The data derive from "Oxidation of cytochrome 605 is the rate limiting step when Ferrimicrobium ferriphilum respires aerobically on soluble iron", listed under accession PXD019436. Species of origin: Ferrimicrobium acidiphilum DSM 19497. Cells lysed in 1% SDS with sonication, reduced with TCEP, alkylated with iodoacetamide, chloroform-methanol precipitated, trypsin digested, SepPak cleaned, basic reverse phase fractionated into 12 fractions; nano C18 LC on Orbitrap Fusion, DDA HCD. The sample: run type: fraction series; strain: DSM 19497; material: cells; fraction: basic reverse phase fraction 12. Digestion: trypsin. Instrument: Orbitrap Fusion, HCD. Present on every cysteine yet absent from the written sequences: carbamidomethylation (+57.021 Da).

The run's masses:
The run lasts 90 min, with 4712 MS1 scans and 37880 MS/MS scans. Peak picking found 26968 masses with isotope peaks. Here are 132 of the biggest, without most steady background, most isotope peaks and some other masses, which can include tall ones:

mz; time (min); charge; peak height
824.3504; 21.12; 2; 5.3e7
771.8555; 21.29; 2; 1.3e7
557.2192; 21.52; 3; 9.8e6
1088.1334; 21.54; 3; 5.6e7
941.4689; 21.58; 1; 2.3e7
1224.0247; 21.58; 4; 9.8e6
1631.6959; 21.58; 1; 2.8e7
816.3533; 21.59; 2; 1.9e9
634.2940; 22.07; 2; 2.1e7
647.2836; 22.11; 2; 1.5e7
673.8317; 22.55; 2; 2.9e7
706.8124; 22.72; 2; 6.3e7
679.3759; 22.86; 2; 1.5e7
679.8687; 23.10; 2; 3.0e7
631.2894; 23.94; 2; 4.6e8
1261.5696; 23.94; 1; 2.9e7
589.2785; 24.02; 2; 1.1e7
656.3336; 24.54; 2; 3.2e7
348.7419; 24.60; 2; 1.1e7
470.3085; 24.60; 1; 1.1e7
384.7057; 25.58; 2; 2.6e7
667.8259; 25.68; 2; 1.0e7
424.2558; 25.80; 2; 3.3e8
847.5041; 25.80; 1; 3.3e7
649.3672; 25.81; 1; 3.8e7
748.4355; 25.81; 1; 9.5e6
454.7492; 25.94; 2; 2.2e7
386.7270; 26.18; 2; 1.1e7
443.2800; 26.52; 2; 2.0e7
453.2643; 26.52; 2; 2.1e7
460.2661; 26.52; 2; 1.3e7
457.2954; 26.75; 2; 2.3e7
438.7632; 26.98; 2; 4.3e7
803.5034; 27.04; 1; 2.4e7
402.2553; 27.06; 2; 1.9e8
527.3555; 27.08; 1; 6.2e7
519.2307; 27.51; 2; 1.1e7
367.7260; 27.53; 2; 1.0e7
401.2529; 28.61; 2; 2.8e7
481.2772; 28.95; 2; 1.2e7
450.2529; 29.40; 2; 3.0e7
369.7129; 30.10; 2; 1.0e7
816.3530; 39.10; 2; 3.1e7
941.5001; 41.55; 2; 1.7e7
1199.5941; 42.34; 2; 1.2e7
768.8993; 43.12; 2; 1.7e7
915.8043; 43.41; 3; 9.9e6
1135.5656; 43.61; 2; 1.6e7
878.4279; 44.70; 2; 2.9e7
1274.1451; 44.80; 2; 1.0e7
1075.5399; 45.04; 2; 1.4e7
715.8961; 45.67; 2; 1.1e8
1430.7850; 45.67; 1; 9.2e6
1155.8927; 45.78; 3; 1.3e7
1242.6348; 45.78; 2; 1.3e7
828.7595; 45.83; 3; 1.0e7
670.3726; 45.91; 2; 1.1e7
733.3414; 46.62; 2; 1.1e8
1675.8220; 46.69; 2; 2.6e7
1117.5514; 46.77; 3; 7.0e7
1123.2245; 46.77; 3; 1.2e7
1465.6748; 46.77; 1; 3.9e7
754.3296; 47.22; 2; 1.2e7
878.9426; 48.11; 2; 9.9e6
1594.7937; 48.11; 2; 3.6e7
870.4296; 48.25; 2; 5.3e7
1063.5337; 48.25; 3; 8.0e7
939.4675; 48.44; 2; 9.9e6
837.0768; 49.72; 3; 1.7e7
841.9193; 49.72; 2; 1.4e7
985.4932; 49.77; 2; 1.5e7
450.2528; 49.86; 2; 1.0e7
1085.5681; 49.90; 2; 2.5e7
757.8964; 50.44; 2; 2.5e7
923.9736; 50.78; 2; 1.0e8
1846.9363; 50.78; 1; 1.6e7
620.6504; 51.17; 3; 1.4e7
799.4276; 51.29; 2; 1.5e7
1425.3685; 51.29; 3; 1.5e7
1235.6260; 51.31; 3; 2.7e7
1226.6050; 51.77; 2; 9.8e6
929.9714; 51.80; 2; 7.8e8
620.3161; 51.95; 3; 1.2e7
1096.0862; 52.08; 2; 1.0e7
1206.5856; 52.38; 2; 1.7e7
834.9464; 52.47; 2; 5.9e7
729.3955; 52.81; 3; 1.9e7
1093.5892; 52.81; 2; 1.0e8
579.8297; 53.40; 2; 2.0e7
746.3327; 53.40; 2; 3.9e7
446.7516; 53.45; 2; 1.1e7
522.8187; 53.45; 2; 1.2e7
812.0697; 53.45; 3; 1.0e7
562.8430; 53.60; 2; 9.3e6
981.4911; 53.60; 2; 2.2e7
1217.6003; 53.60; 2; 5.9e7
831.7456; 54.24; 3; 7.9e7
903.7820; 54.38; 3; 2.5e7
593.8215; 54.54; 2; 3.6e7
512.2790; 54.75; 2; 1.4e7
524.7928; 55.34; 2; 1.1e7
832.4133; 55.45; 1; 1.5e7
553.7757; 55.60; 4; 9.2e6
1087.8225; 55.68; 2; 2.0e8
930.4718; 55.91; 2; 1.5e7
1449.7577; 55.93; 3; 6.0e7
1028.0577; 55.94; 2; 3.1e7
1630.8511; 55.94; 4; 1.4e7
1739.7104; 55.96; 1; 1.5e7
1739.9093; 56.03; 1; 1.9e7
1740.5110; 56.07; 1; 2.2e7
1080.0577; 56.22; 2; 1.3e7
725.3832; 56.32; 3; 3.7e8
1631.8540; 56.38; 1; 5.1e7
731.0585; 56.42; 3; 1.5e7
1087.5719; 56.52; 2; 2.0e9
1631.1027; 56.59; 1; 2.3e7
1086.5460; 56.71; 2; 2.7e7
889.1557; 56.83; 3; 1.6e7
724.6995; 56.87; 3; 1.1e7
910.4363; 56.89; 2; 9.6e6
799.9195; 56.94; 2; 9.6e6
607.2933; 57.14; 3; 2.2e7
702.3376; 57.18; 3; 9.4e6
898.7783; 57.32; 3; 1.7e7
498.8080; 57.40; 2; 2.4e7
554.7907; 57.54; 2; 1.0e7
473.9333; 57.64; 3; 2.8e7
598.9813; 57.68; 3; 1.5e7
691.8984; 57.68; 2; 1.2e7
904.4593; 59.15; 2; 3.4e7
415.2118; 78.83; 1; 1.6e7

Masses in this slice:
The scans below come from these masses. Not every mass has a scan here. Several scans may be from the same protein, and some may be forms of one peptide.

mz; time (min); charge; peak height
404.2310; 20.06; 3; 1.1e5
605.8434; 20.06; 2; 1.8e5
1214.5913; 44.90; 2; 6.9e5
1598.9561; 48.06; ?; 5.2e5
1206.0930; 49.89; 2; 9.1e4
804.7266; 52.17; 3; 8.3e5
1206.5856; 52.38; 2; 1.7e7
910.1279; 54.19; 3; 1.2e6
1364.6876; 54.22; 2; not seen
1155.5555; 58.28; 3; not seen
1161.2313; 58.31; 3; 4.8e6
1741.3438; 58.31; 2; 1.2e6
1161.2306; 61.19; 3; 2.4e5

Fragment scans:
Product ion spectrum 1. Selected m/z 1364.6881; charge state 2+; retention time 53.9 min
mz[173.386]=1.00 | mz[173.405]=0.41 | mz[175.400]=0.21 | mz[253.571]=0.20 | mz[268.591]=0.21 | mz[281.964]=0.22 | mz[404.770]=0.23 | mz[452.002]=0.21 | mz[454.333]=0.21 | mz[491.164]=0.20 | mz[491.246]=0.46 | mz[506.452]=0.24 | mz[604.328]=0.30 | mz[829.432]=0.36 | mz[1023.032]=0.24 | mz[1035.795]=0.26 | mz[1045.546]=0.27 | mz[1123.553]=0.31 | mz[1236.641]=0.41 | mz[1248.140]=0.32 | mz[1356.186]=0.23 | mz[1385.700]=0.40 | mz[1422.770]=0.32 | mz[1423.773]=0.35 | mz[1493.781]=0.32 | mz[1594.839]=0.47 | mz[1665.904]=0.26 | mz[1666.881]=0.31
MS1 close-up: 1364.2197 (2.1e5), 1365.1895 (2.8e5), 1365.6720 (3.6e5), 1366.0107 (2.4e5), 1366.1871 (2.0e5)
Peaks accounted for: y4 at 491.246, y5 at 604.328, y9 at 1123.553, y10 at 1236.641, precursor-17^2 at 1356.186, y12 at 1422.770, y12 M+1 at 1423.773, y13 at 1493.781, y14 at 1594.839
Suggested sequence: LIAYNDQSSAATASVLYN(+0.98)QLITQN(+0.98)K (very low, 25%); else LIAYNDQSSAATASVLYN(+0.98)QLITQ(+0.98)NK (very low, 25%); else LIAYNDQSSAATASVLYNQ(+0.98)LITQN(+0.98)K (very low, 20%); else LIAYNDQSSAATASVLYNQ(+0.98)LITQ(+0.98)NK (very low, 20%)
The site of the modification is ambiguous.

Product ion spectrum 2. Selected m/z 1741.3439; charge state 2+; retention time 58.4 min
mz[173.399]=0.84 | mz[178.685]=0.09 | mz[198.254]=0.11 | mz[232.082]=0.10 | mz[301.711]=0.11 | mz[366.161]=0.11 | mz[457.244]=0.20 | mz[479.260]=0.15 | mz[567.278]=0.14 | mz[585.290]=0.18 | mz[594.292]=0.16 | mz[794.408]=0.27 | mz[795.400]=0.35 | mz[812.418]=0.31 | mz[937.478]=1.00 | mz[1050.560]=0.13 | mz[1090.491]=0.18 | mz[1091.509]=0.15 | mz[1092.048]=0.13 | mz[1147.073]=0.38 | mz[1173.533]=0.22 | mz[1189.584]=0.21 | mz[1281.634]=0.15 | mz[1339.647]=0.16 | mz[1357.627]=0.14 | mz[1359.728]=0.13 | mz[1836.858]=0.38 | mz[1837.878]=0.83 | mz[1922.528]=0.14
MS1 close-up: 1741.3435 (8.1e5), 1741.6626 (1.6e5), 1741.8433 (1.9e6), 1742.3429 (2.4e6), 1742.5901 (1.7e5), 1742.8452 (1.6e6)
Peaks accounted for: internal VPPY at 457.244, y4 at 479.260, b5-18 at 567.278, b5 at 585.290, y5 at 594.292, b7-18 at 794.408, b7-17 at 795.400, b7 at 812.418, y8 at 937.478, y9 at 1050.560, b9 at 1090.491, y21^2 at 1147.073, b10 at 1189.584, y12 at 1281.634, y17 at 1836.858
Suggested sequence: ENDLLNLYDVPPYVPNTQDSGSIPFVDFANK (fairly high, 90%)

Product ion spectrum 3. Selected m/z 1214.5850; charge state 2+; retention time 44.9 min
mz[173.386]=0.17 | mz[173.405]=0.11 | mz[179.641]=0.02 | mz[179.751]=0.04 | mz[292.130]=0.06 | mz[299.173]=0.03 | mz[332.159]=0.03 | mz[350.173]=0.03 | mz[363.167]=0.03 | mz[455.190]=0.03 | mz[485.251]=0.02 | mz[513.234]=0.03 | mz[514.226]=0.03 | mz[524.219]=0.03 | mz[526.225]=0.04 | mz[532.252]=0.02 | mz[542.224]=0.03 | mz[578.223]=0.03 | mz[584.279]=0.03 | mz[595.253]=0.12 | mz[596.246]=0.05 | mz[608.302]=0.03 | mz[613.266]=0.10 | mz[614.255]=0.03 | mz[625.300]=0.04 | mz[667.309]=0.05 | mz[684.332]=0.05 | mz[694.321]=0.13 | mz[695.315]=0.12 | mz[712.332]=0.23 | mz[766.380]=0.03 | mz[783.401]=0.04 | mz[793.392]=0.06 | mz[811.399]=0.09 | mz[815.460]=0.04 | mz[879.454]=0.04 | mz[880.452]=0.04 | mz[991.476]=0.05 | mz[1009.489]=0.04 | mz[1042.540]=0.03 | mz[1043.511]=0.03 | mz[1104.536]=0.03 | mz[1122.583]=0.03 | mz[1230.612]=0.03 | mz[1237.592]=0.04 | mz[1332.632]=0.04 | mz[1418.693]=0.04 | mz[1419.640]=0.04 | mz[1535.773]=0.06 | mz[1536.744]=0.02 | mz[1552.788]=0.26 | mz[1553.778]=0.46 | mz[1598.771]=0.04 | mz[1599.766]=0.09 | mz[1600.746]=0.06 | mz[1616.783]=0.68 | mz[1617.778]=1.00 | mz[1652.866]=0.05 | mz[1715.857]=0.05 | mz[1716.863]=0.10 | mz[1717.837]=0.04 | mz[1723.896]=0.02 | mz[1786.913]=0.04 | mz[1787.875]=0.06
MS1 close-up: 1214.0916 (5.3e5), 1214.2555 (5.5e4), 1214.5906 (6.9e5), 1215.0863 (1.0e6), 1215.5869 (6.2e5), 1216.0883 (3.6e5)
Peaks accounted for: internal YQ at 292.130, internal QAV at 299.173, b3-18 at 332.159, b3 at 350.173, y3-18 at 363.167, internal YYQ at 455.190, b4 at 513.234, internal SYYQ at 542.224, a6 at 684.332, b6-18 at 694.321, b6-17 at 695.315, b6 at 712.332, a7 at 783.401, b7-18 at 793.392, b7 at 811.399, y8 at 880.452, b9-18 at 991.476, b9 at 1009.489, y9 at 1043.511, y12 at 1332.632, y15-64 at 1553.778, y15-18 at 1599.766, y15-17 at 1600.746, y15 at 1617.778, y16 at 1716.863, y17 at 1787.875
Suggested sequence: VSYYQAVPTSTTSYGTIIN(+0.98)SM(+15.99)K (low, 40%)

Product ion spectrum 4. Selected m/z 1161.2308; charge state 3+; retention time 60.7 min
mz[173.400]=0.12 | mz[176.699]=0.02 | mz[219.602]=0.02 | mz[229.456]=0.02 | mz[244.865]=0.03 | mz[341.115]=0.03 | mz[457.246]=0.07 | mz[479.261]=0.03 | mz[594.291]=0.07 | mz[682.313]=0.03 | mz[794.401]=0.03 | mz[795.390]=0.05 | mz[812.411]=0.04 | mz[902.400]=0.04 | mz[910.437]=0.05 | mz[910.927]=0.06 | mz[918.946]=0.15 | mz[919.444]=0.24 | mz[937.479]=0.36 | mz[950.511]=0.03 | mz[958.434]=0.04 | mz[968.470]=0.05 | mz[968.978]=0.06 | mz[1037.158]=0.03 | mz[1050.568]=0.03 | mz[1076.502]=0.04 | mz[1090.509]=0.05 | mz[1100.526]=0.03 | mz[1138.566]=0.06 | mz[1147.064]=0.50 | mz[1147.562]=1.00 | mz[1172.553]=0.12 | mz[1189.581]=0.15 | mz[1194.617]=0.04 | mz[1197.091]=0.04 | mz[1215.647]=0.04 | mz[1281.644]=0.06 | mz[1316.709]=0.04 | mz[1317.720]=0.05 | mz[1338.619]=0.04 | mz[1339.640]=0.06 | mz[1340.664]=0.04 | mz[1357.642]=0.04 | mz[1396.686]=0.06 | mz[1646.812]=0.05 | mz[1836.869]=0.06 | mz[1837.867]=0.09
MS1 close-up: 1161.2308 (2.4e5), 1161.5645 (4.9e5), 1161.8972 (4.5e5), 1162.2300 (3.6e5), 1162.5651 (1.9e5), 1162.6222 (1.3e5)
The same neutral mass as scan 2, at another charge, but 2 min later. Recurring here: that scan's b10, y4, y5, y8, y9, y12, y17 and y21^2.
Peaks accounted for: b3-18 at 341.115, internal VPPY at 457.246, y4 at 479.261, y5 at 594.291, b6-17 at 682.313, b7-18 at 794.401, b7-17 at 795.390, b7 at 812.411, y17-17^2 at 910.437, y17^2 at 918.946, y17^2 M+1 at 919.444, y8 at 937.479, b8-17 at 958.434, y18^2 at 968.470, y18^2 M+1 at 968.978, y9 at 1050.568, b9 at 1090.509, y21-17^2 at 1138.566, y21^2 at 1147.064, y21^2 M+1 at 1147.562, b10-17 at 1172.553, b10 at 1189.581, y11 at 1194.617, y12 at 1281.644, y13 at 1396.686, y17 at 1836.869, y17 M+1 at 1837.867
Suggested sequence: ENDLLNLYDVPPYVPNTQDSGSIPFVDFANK (fairly high, 90%)

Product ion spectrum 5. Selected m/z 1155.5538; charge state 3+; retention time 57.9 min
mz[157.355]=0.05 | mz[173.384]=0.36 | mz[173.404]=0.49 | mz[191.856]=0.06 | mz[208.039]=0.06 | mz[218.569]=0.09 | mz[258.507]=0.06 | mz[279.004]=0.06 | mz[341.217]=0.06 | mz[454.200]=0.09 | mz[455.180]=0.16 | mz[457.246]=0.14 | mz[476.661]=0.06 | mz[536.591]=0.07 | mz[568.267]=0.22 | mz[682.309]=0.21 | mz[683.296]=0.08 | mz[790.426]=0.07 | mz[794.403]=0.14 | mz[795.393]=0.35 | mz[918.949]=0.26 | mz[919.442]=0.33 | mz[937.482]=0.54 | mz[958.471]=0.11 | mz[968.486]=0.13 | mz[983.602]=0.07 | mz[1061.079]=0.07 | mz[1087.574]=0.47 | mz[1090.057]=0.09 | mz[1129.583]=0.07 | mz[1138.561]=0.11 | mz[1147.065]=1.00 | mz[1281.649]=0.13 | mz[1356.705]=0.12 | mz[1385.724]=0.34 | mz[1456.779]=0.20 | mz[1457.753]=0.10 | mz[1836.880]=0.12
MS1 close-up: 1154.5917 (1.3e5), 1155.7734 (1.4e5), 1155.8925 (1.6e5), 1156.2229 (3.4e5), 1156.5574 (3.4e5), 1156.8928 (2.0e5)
Peaks accounted for: internal LLN at 341.217, b4 at 455.180, internal VPPY at 457.246, b5 at 568.267, b6 at 682.309, b7 at 795.393, y17^2 at 918.949, y8 at 937.482, y18^2 at 968.486, y21-17^2 at 1138.561, y21^2 at 1147.065, y12 at 1281.649, y17 at 1836.880
Suggested sequence: EN(-17.03)DLLNLYDVPPYVPNTQDSGSIPFVDFANK (very low, 35%)

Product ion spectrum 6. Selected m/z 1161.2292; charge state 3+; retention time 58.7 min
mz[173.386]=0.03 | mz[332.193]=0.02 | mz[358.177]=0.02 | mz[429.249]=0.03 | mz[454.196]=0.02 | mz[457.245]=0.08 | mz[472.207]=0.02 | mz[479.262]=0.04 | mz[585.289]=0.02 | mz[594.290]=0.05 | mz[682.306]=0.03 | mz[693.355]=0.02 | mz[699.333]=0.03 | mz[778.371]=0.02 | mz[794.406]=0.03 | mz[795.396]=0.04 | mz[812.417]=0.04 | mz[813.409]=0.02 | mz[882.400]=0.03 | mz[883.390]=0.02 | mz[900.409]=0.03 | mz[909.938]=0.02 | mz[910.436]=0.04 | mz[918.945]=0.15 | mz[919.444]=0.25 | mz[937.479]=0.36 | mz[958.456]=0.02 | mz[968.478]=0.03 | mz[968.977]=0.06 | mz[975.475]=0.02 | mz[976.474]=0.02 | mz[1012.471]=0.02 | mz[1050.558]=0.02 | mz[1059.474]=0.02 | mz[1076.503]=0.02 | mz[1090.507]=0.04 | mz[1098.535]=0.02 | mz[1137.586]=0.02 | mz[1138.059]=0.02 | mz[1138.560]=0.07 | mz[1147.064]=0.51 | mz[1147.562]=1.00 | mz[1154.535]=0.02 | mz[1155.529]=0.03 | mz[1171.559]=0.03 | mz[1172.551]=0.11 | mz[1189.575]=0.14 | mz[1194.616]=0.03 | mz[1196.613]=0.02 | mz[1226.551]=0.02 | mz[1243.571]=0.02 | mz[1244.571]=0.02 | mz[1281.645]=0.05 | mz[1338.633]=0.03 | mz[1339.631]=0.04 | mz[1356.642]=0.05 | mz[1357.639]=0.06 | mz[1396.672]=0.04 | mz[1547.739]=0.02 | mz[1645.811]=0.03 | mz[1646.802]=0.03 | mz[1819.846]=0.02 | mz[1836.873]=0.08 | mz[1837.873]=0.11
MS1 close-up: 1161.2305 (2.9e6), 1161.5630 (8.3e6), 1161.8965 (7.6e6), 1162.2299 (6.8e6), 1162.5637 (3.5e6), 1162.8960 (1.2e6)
The same precursor as scan 4, but 2 min earlier. Shared peaks include that scan's y9, y11, y12, y13, y17, y17^2, y18^2 and y21^2.
Peaks accounted for: y3 at 332.193, internal PPY at 358.177, b4-18 at 454.196, internal VPPY at 457.245, b4 at 472.207, y4 at 479.262, b5 at 585.289, y5 at 594.290, b6-17 at 682.306, y6 at 693.355, b6 at 699.333, b7-18 at 794.406, b7-17 at 795.396, b7 at 812.417, y17-18^2 at 909.938, y17-17^2 at 910.436, y17^2 at 918.945, y17^2 M+1 at 919.444, y8 at 937.479, b8-17 at 958.456, y18^2 at 968.478, y18^2 M+1 at 968.977, b8 at 975.475, y9 at 1050.558, b9 at 1090.507, y20^2 at 1098.535, y10 at 1137.586, y21-18^2 at 1138.059, y21-17^2 at 1138.560, y21^2 at 1147.064, y21^2 M+1 at 1147.562, b10-18 at 1171.559, b10-17 at 1172.551, b10 at 1189.575, y11 at 1194.616, y12 at 1281.645, y13 at 1396.672, b14 at 1645.811, b14 M+1 at 1646.802, y17-17 at 1819.846, y17 at 1836.873, y17 M+1 at 1837.873
Suggested sequence: ENDLLNLYDVPPYVPNTQDSGSIPFVDFANK (high, 99%)

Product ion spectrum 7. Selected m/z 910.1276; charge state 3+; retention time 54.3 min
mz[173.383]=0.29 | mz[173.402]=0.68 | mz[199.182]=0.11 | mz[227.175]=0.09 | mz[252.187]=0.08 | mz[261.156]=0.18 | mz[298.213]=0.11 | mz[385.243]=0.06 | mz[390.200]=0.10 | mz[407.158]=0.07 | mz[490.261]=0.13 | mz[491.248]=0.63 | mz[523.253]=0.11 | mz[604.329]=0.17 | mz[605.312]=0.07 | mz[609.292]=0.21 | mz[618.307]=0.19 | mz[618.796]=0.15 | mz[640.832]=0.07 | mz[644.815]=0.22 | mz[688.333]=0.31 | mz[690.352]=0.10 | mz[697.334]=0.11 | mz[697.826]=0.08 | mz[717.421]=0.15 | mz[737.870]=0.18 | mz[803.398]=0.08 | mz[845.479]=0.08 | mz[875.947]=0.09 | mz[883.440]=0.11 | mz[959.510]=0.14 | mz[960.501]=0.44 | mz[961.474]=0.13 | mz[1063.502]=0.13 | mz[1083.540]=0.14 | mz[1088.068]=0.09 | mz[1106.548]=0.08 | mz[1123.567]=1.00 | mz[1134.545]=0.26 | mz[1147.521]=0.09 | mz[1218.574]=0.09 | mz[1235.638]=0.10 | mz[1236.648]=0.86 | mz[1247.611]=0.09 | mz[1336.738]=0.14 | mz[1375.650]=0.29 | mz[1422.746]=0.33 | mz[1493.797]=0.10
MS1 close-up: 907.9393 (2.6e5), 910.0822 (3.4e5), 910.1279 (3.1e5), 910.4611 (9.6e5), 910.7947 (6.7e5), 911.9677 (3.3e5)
Peaks accounted for: a2 at 199.182, b2 at 227.175, y2 at 261.156, b3 at 298.213, y3 at 390.200, internal YN(+0.98)Q at 407.158, y4 at 491.248, y5 at 604.329, b6 at 690.352, y6 at 717.421, y7 at 845.479, y8 at 960.501, b10 at 1063.502, y9-17 at 1106.548, y9 at 1123.567, b11 at 1134.545, b12-17 at 1218.574, y10 at 1236.648, b14-18 at 1375.650, y12 at 1422.746, y13 at 1493.797
Suggested sequence: LIAYNDQSSAATASVLYN(+0.98)QLITQ(+0.98)NK (medium, 80%); else LIAYNDQSSAATASVLYNQ(+0.98)LITQ(+0.98)NK (very low, 15%)
The site of the modification is ambiguous.

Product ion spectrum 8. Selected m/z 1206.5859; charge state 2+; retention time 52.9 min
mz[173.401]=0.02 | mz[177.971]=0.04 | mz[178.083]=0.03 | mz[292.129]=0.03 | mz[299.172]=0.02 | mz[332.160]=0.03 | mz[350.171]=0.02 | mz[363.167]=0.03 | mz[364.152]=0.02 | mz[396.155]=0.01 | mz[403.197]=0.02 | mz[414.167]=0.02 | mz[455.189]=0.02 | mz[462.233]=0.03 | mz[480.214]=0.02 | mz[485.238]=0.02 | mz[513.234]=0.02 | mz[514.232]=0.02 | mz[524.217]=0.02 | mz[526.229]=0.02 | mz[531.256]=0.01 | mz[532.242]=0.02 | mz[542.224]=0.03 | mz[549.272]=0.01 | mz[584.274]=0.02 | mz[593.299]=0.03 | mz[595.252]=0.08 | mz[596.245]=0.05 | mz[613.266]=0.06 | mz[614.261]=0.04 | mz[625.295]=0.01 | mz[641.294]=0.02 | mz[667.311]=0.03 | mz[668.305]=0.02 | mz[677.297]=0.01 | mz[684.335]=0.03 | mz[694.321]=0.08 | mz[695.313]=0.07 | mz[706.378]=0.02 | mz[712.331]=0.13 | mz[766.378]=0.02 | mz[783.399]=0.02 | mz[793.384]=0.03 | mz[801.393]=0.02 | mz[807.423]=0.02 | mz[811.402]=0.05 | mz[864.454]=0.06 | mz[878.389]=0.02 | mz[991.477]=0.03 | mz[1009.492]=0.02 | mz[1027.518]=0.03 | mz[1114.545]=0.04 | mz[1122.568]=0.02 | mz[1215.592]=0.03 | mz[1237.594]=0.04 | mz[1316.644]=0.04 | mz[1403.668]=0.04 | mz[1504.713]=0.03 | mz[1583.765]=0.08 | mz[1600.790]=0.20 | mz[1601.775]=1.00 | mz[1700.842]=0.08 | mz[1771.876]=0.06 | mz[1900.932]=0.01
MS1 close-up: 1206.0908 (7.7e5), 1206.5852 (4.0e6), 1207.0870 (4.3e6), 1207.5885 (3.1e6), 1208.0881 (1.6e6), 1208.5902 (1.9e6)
Peaks accounted for: internal YQ at 292.129, internal QAV at 299.172, b3-18 at 332.160, b3 at 350.171, internal YQA at 363.167, internal SYY-18 at 396.155, internal SYY at 414.167, internal YYQ at 455.189, internal YQAV at 462.233, y4 at 480.214, a4 at 485.238, b4 at 513.234, internal YYQA at 526.229, internal SYYQ at 542.224, y5 at 593.299, b5 at 641.294, a6 at 684.335, b6-18 at 694.321, b6-17 at 695.313, y6 at 706.378, b6 at 712.331, a7 at 783.399, b7-18 at 793.384, y15^2 at 801.393, y7 at 807.423, b7 at 811.402, y8 at 864.454, b9-18 at 991.477, b9 at 1009.492, y9 at 1027.518, y10 at 1114.545, y11 at 1215.592, y12 at 1316.644, y13 at 1403.668, y14 at 1504.713, y15-18 at 1583.765, y15 at 1601.775, y16 at 1700.842, y17 at 1771.876
Suggested sequence: VSYYQAVPTSTTSYGTIIN(+0.98)SMK (fairly high, 90%)

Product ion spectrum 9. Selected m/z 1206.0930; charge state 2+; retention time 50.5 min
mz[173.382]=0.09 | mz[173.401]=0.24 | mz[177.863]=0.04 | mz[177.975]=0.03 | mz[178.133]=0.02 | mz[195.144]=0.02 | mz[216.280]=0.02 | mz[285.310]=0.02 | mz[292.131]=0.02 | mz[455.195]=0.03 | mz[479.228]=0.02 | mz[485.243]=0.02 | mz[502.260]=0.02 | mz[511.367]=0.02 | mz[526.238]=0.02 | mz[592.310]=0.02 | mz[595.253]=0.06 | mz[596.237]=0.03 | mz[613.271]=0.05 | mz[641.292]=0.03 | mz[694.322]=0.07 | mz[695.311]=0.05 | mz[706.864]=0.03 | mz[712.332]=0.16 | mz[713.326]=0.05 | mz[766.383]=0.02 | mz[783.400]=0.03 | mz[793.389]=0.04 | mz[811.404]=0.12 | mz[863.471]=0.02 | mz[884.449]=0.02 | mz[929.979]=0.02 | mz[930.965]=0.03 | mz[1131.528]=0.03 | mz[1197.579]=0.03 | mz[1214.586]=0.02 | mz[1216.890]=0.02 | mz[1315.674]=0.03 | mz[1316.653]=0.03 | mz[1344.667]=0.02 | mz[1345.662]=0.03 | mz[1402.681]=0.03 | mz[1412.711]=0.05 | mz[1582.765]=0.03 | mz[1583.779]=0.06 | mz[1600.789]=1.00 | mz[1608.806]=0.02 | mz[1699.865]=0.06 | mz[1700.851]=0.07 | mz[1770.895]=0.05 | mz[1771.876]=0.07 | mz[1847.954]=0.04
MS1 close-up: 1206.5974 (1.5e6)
Compared with scan 8, this peptide measures about 0.99 Da lighter. Shared peaks include scan 8's b5, b6 and b7. Shifted by that mass: that scan's y4 to 479.228, y5 to 592.310, y8 to 863.471, y11 to 1214.586, y12 to 1315.674.
Peaks accounted for: internal YQ at 292.131, internal YYQ at 455.195, y4 at 479.228, y5 at 592.310, b5 at 641.292, b6-18 at 694.322, b6-17 at 695.311, b6 at 712.332, a7 at 783.400, b7-18 at 793.389, b7 at 811.404, y8 at 863.471, b11 at 1197.579, y11 at 1214.586, y12 at 1315.674, y13 at 1402.681, y15-18 at 1582.765, y15-17 at 1583.779, y15 at 1600.789, y16 at 1699.865, y17 at 1770.895
Suggested sequence: VSYYQAVPTSTTSYGTIINSMK (fairly high, 90%)

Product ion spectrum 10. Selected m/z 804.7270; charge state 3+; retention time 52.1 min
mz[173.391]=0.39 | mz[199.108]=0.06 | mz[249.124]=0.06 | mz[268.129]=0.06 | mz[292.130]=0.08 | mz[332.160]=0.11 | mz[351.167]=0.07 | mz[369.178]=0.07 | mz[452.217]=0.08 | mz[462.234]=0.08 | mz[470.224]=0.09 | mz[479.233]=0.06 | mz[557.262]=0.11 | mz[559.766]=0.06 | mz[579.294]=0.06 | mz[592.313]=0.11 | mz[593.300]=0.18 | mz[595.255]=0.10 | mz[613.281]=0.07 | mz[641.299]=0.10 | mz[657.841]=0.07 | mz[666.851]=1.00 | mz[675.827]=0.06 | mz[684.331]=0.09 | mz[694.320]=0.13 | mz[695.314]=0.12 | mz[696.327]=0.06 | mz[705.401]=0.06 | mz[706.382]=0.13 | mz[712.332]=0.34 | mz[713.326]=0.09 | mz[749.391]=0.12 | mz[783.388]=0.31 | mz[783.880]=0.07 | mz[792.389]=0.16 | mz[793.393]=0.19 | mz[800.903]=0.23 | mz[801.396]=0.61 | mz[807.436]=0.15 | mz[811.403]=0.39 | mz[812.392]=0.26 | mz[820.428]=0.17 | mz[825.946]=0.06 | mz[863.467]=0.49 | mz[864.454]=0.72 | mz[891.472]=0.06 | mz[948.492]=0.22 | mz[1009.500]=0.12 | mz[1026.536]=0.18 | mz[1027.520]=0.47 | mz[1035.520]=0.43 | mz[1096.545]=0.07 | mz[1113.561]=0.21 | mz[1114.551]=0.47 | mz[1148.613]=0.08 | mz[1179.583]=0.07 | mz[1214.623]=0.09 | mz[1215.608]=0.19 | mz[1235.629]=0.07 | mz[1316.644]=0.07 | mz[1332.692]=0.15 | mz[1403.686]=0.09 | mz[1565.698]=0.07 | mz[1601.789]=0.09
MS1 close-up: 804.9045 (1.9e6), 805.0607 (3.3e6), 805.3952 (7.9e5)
The same neutral mass as scan 8, in a different charge state. Recurring here: scan 8's y8, y9, y10, y11, y12, y13, y15 and y15^2.
Peaks accounted for: internal PT at 199.108, internal YQ at 292.130, b3-18 at 332.160, y5 at 593.300, b5 at 641.299, b6-18 at 694.320, b6-17 at 695.314, y6 at 706.382, b6 at 712.332, y15-18^2 at 792.389, b7-18 at 793.393, y15^2 at 801.396, y7 at 807.436, b7 at 811.403, y8 at 864.454, b9 at 1009.500, y9 at 1027.520, b10 at 1096.545, y20^2 at 1113.561, y10 at 1114.551, b11-18 at 1179.583, y11 at 1215.608, y12 at 1316.644, y13 at 1403.686, y15 at 1601.789
Suggested sequence: VSYYQAVPTSTTSYGTIIN(+0.98)SMK (medium, 65%)

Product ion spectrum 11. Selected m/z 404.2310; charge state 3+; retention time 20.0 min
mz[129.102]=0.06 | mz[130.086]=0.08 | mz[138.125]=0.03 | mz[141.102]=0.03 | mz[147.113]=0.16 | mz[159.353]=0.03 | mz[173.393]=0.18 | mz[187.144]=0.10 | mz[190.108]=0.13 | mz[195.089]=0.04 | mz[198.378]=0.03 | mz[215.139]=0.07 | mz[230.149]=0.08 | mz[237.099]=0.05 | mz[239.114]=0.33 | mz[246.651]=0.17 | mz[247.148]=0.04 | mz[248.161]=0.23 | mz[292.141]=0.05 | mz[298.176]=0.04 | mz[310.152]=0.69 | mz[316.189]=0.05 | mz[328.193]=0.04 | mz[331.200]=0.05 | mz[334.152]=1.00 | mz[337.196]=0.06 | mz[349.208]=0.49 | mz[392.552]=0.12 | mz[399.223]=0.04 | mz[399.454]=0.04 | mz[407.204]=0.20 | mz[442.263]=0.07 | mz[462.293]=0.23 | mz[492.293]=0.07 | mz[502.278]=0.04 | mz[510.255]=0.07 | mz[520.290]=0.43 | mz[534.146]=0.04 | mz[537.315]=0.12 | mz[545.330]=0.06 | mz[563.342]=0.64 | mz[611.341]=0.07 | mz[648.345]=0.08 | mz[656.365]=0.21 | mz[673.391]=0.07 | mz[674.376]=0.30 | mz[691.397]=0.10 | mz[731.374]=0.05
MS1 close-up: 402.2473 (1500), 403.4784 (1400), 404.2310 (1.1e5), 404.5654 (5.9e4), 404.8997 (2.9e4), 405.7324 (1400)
Peaks accounted for: y1-18 at 129.102, y1-17 at 130.086, y1 at 147.113, internal TL-28 at 187.144, internal TL at 215.139, y2-18 at 230.149, b2 at 239.114, y2 at 248.161, b3-18 at 292.141, internal TLT-18 at 298.176, b3 at 310.152, internal TLT at 316.189, y3-18 at 331.200, y6-18^2 at 337.196, y3 at 349.208, b4 at 407.204, y8-18^2 at 442.263, y4 at 462.293, a5 at 492.293, b5-18 at 502.278, b5 at 520.290, y5-18 at 545.330, y5 at 563.342, b6 at 648.345, y6-18 at 673.391, y6-17 at 674.376, y6 at 691.397
Suggested sequence: THAPLQTLTTK (high, 99%)

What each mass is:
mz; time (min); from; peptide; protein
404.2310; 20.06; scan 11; THAPLQTLTTK; DUF929 domain-containing protein (A0A0D8FV04)
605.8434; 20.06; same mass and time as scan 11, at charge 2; THAPLQTLTTK; DUF929 domain-containing protein (A0A0D8FV04)
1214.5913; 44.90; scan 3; VSYYQAVPTSTTSYGTIIN(+0.98)SM(+15.99)K (only a guess); livK, if the peptide is right
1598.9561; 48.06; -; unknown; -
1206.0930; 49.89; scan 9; VSYYQAVPTSTTSYGTIINSMK; livK
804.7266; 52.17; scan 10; VSYYQAVPTSTTSYGTIIN(+0.98)SMK (uncertain); livK, if the peptide is right
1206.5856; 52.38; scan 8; VSYYQAVPTSTTSYGTIIN(+0.98)SMK; livK
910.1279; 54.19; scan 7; LIAYNDQSSAATASVLYN(+0.98)QLITQ(+0.98)NK (site uncertain); livK
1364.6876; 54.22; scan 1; LIAYNDQSSAATASVLYN(+0.98)QLITQN(+0.98)K (site uncertain); livK
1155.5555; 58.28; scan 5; EN(-17.03)DLLNLYDVPPYVPNTQDSGSIPFVDFANK (only a guess); DUF929 domain-containing protein (A0A0D8FV04), if the peptide is right
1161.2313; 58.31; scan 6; ENDLLNLYDVPPYVPNTQDSGSIPFVDFANK; DUF929 domain-containing protein (A0A0D8FV04)
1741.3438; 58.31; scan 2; ENDLLNLYDVPPYVPNTQDSGSIPFVDFANK; DUF929 domain-containing protein (A0A0D8FV04)
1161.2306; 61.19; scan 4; ENDLLNLYDVPPYVPNTQDSGSIPFVDFANK; DUF929 domain-containing protein (A0A0D8FV04)

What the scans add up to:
- Scans 1, 7, 8 and 9: 2 peptides of Leucine-specific-binding protein (livK, A0A0D8FQH3). These scans cover residues 92-116 and 216-237 of its 421 residues. Scans 3 and 10 may belong here too.
- Scans 2, 4, 6 and 11: 2 peptides of DUF929 domain-containing protein (FEAC_12650, A0A0D8FV04). These scans cover residues 168-209 of its 280 residues. Scan 5 may belong here too.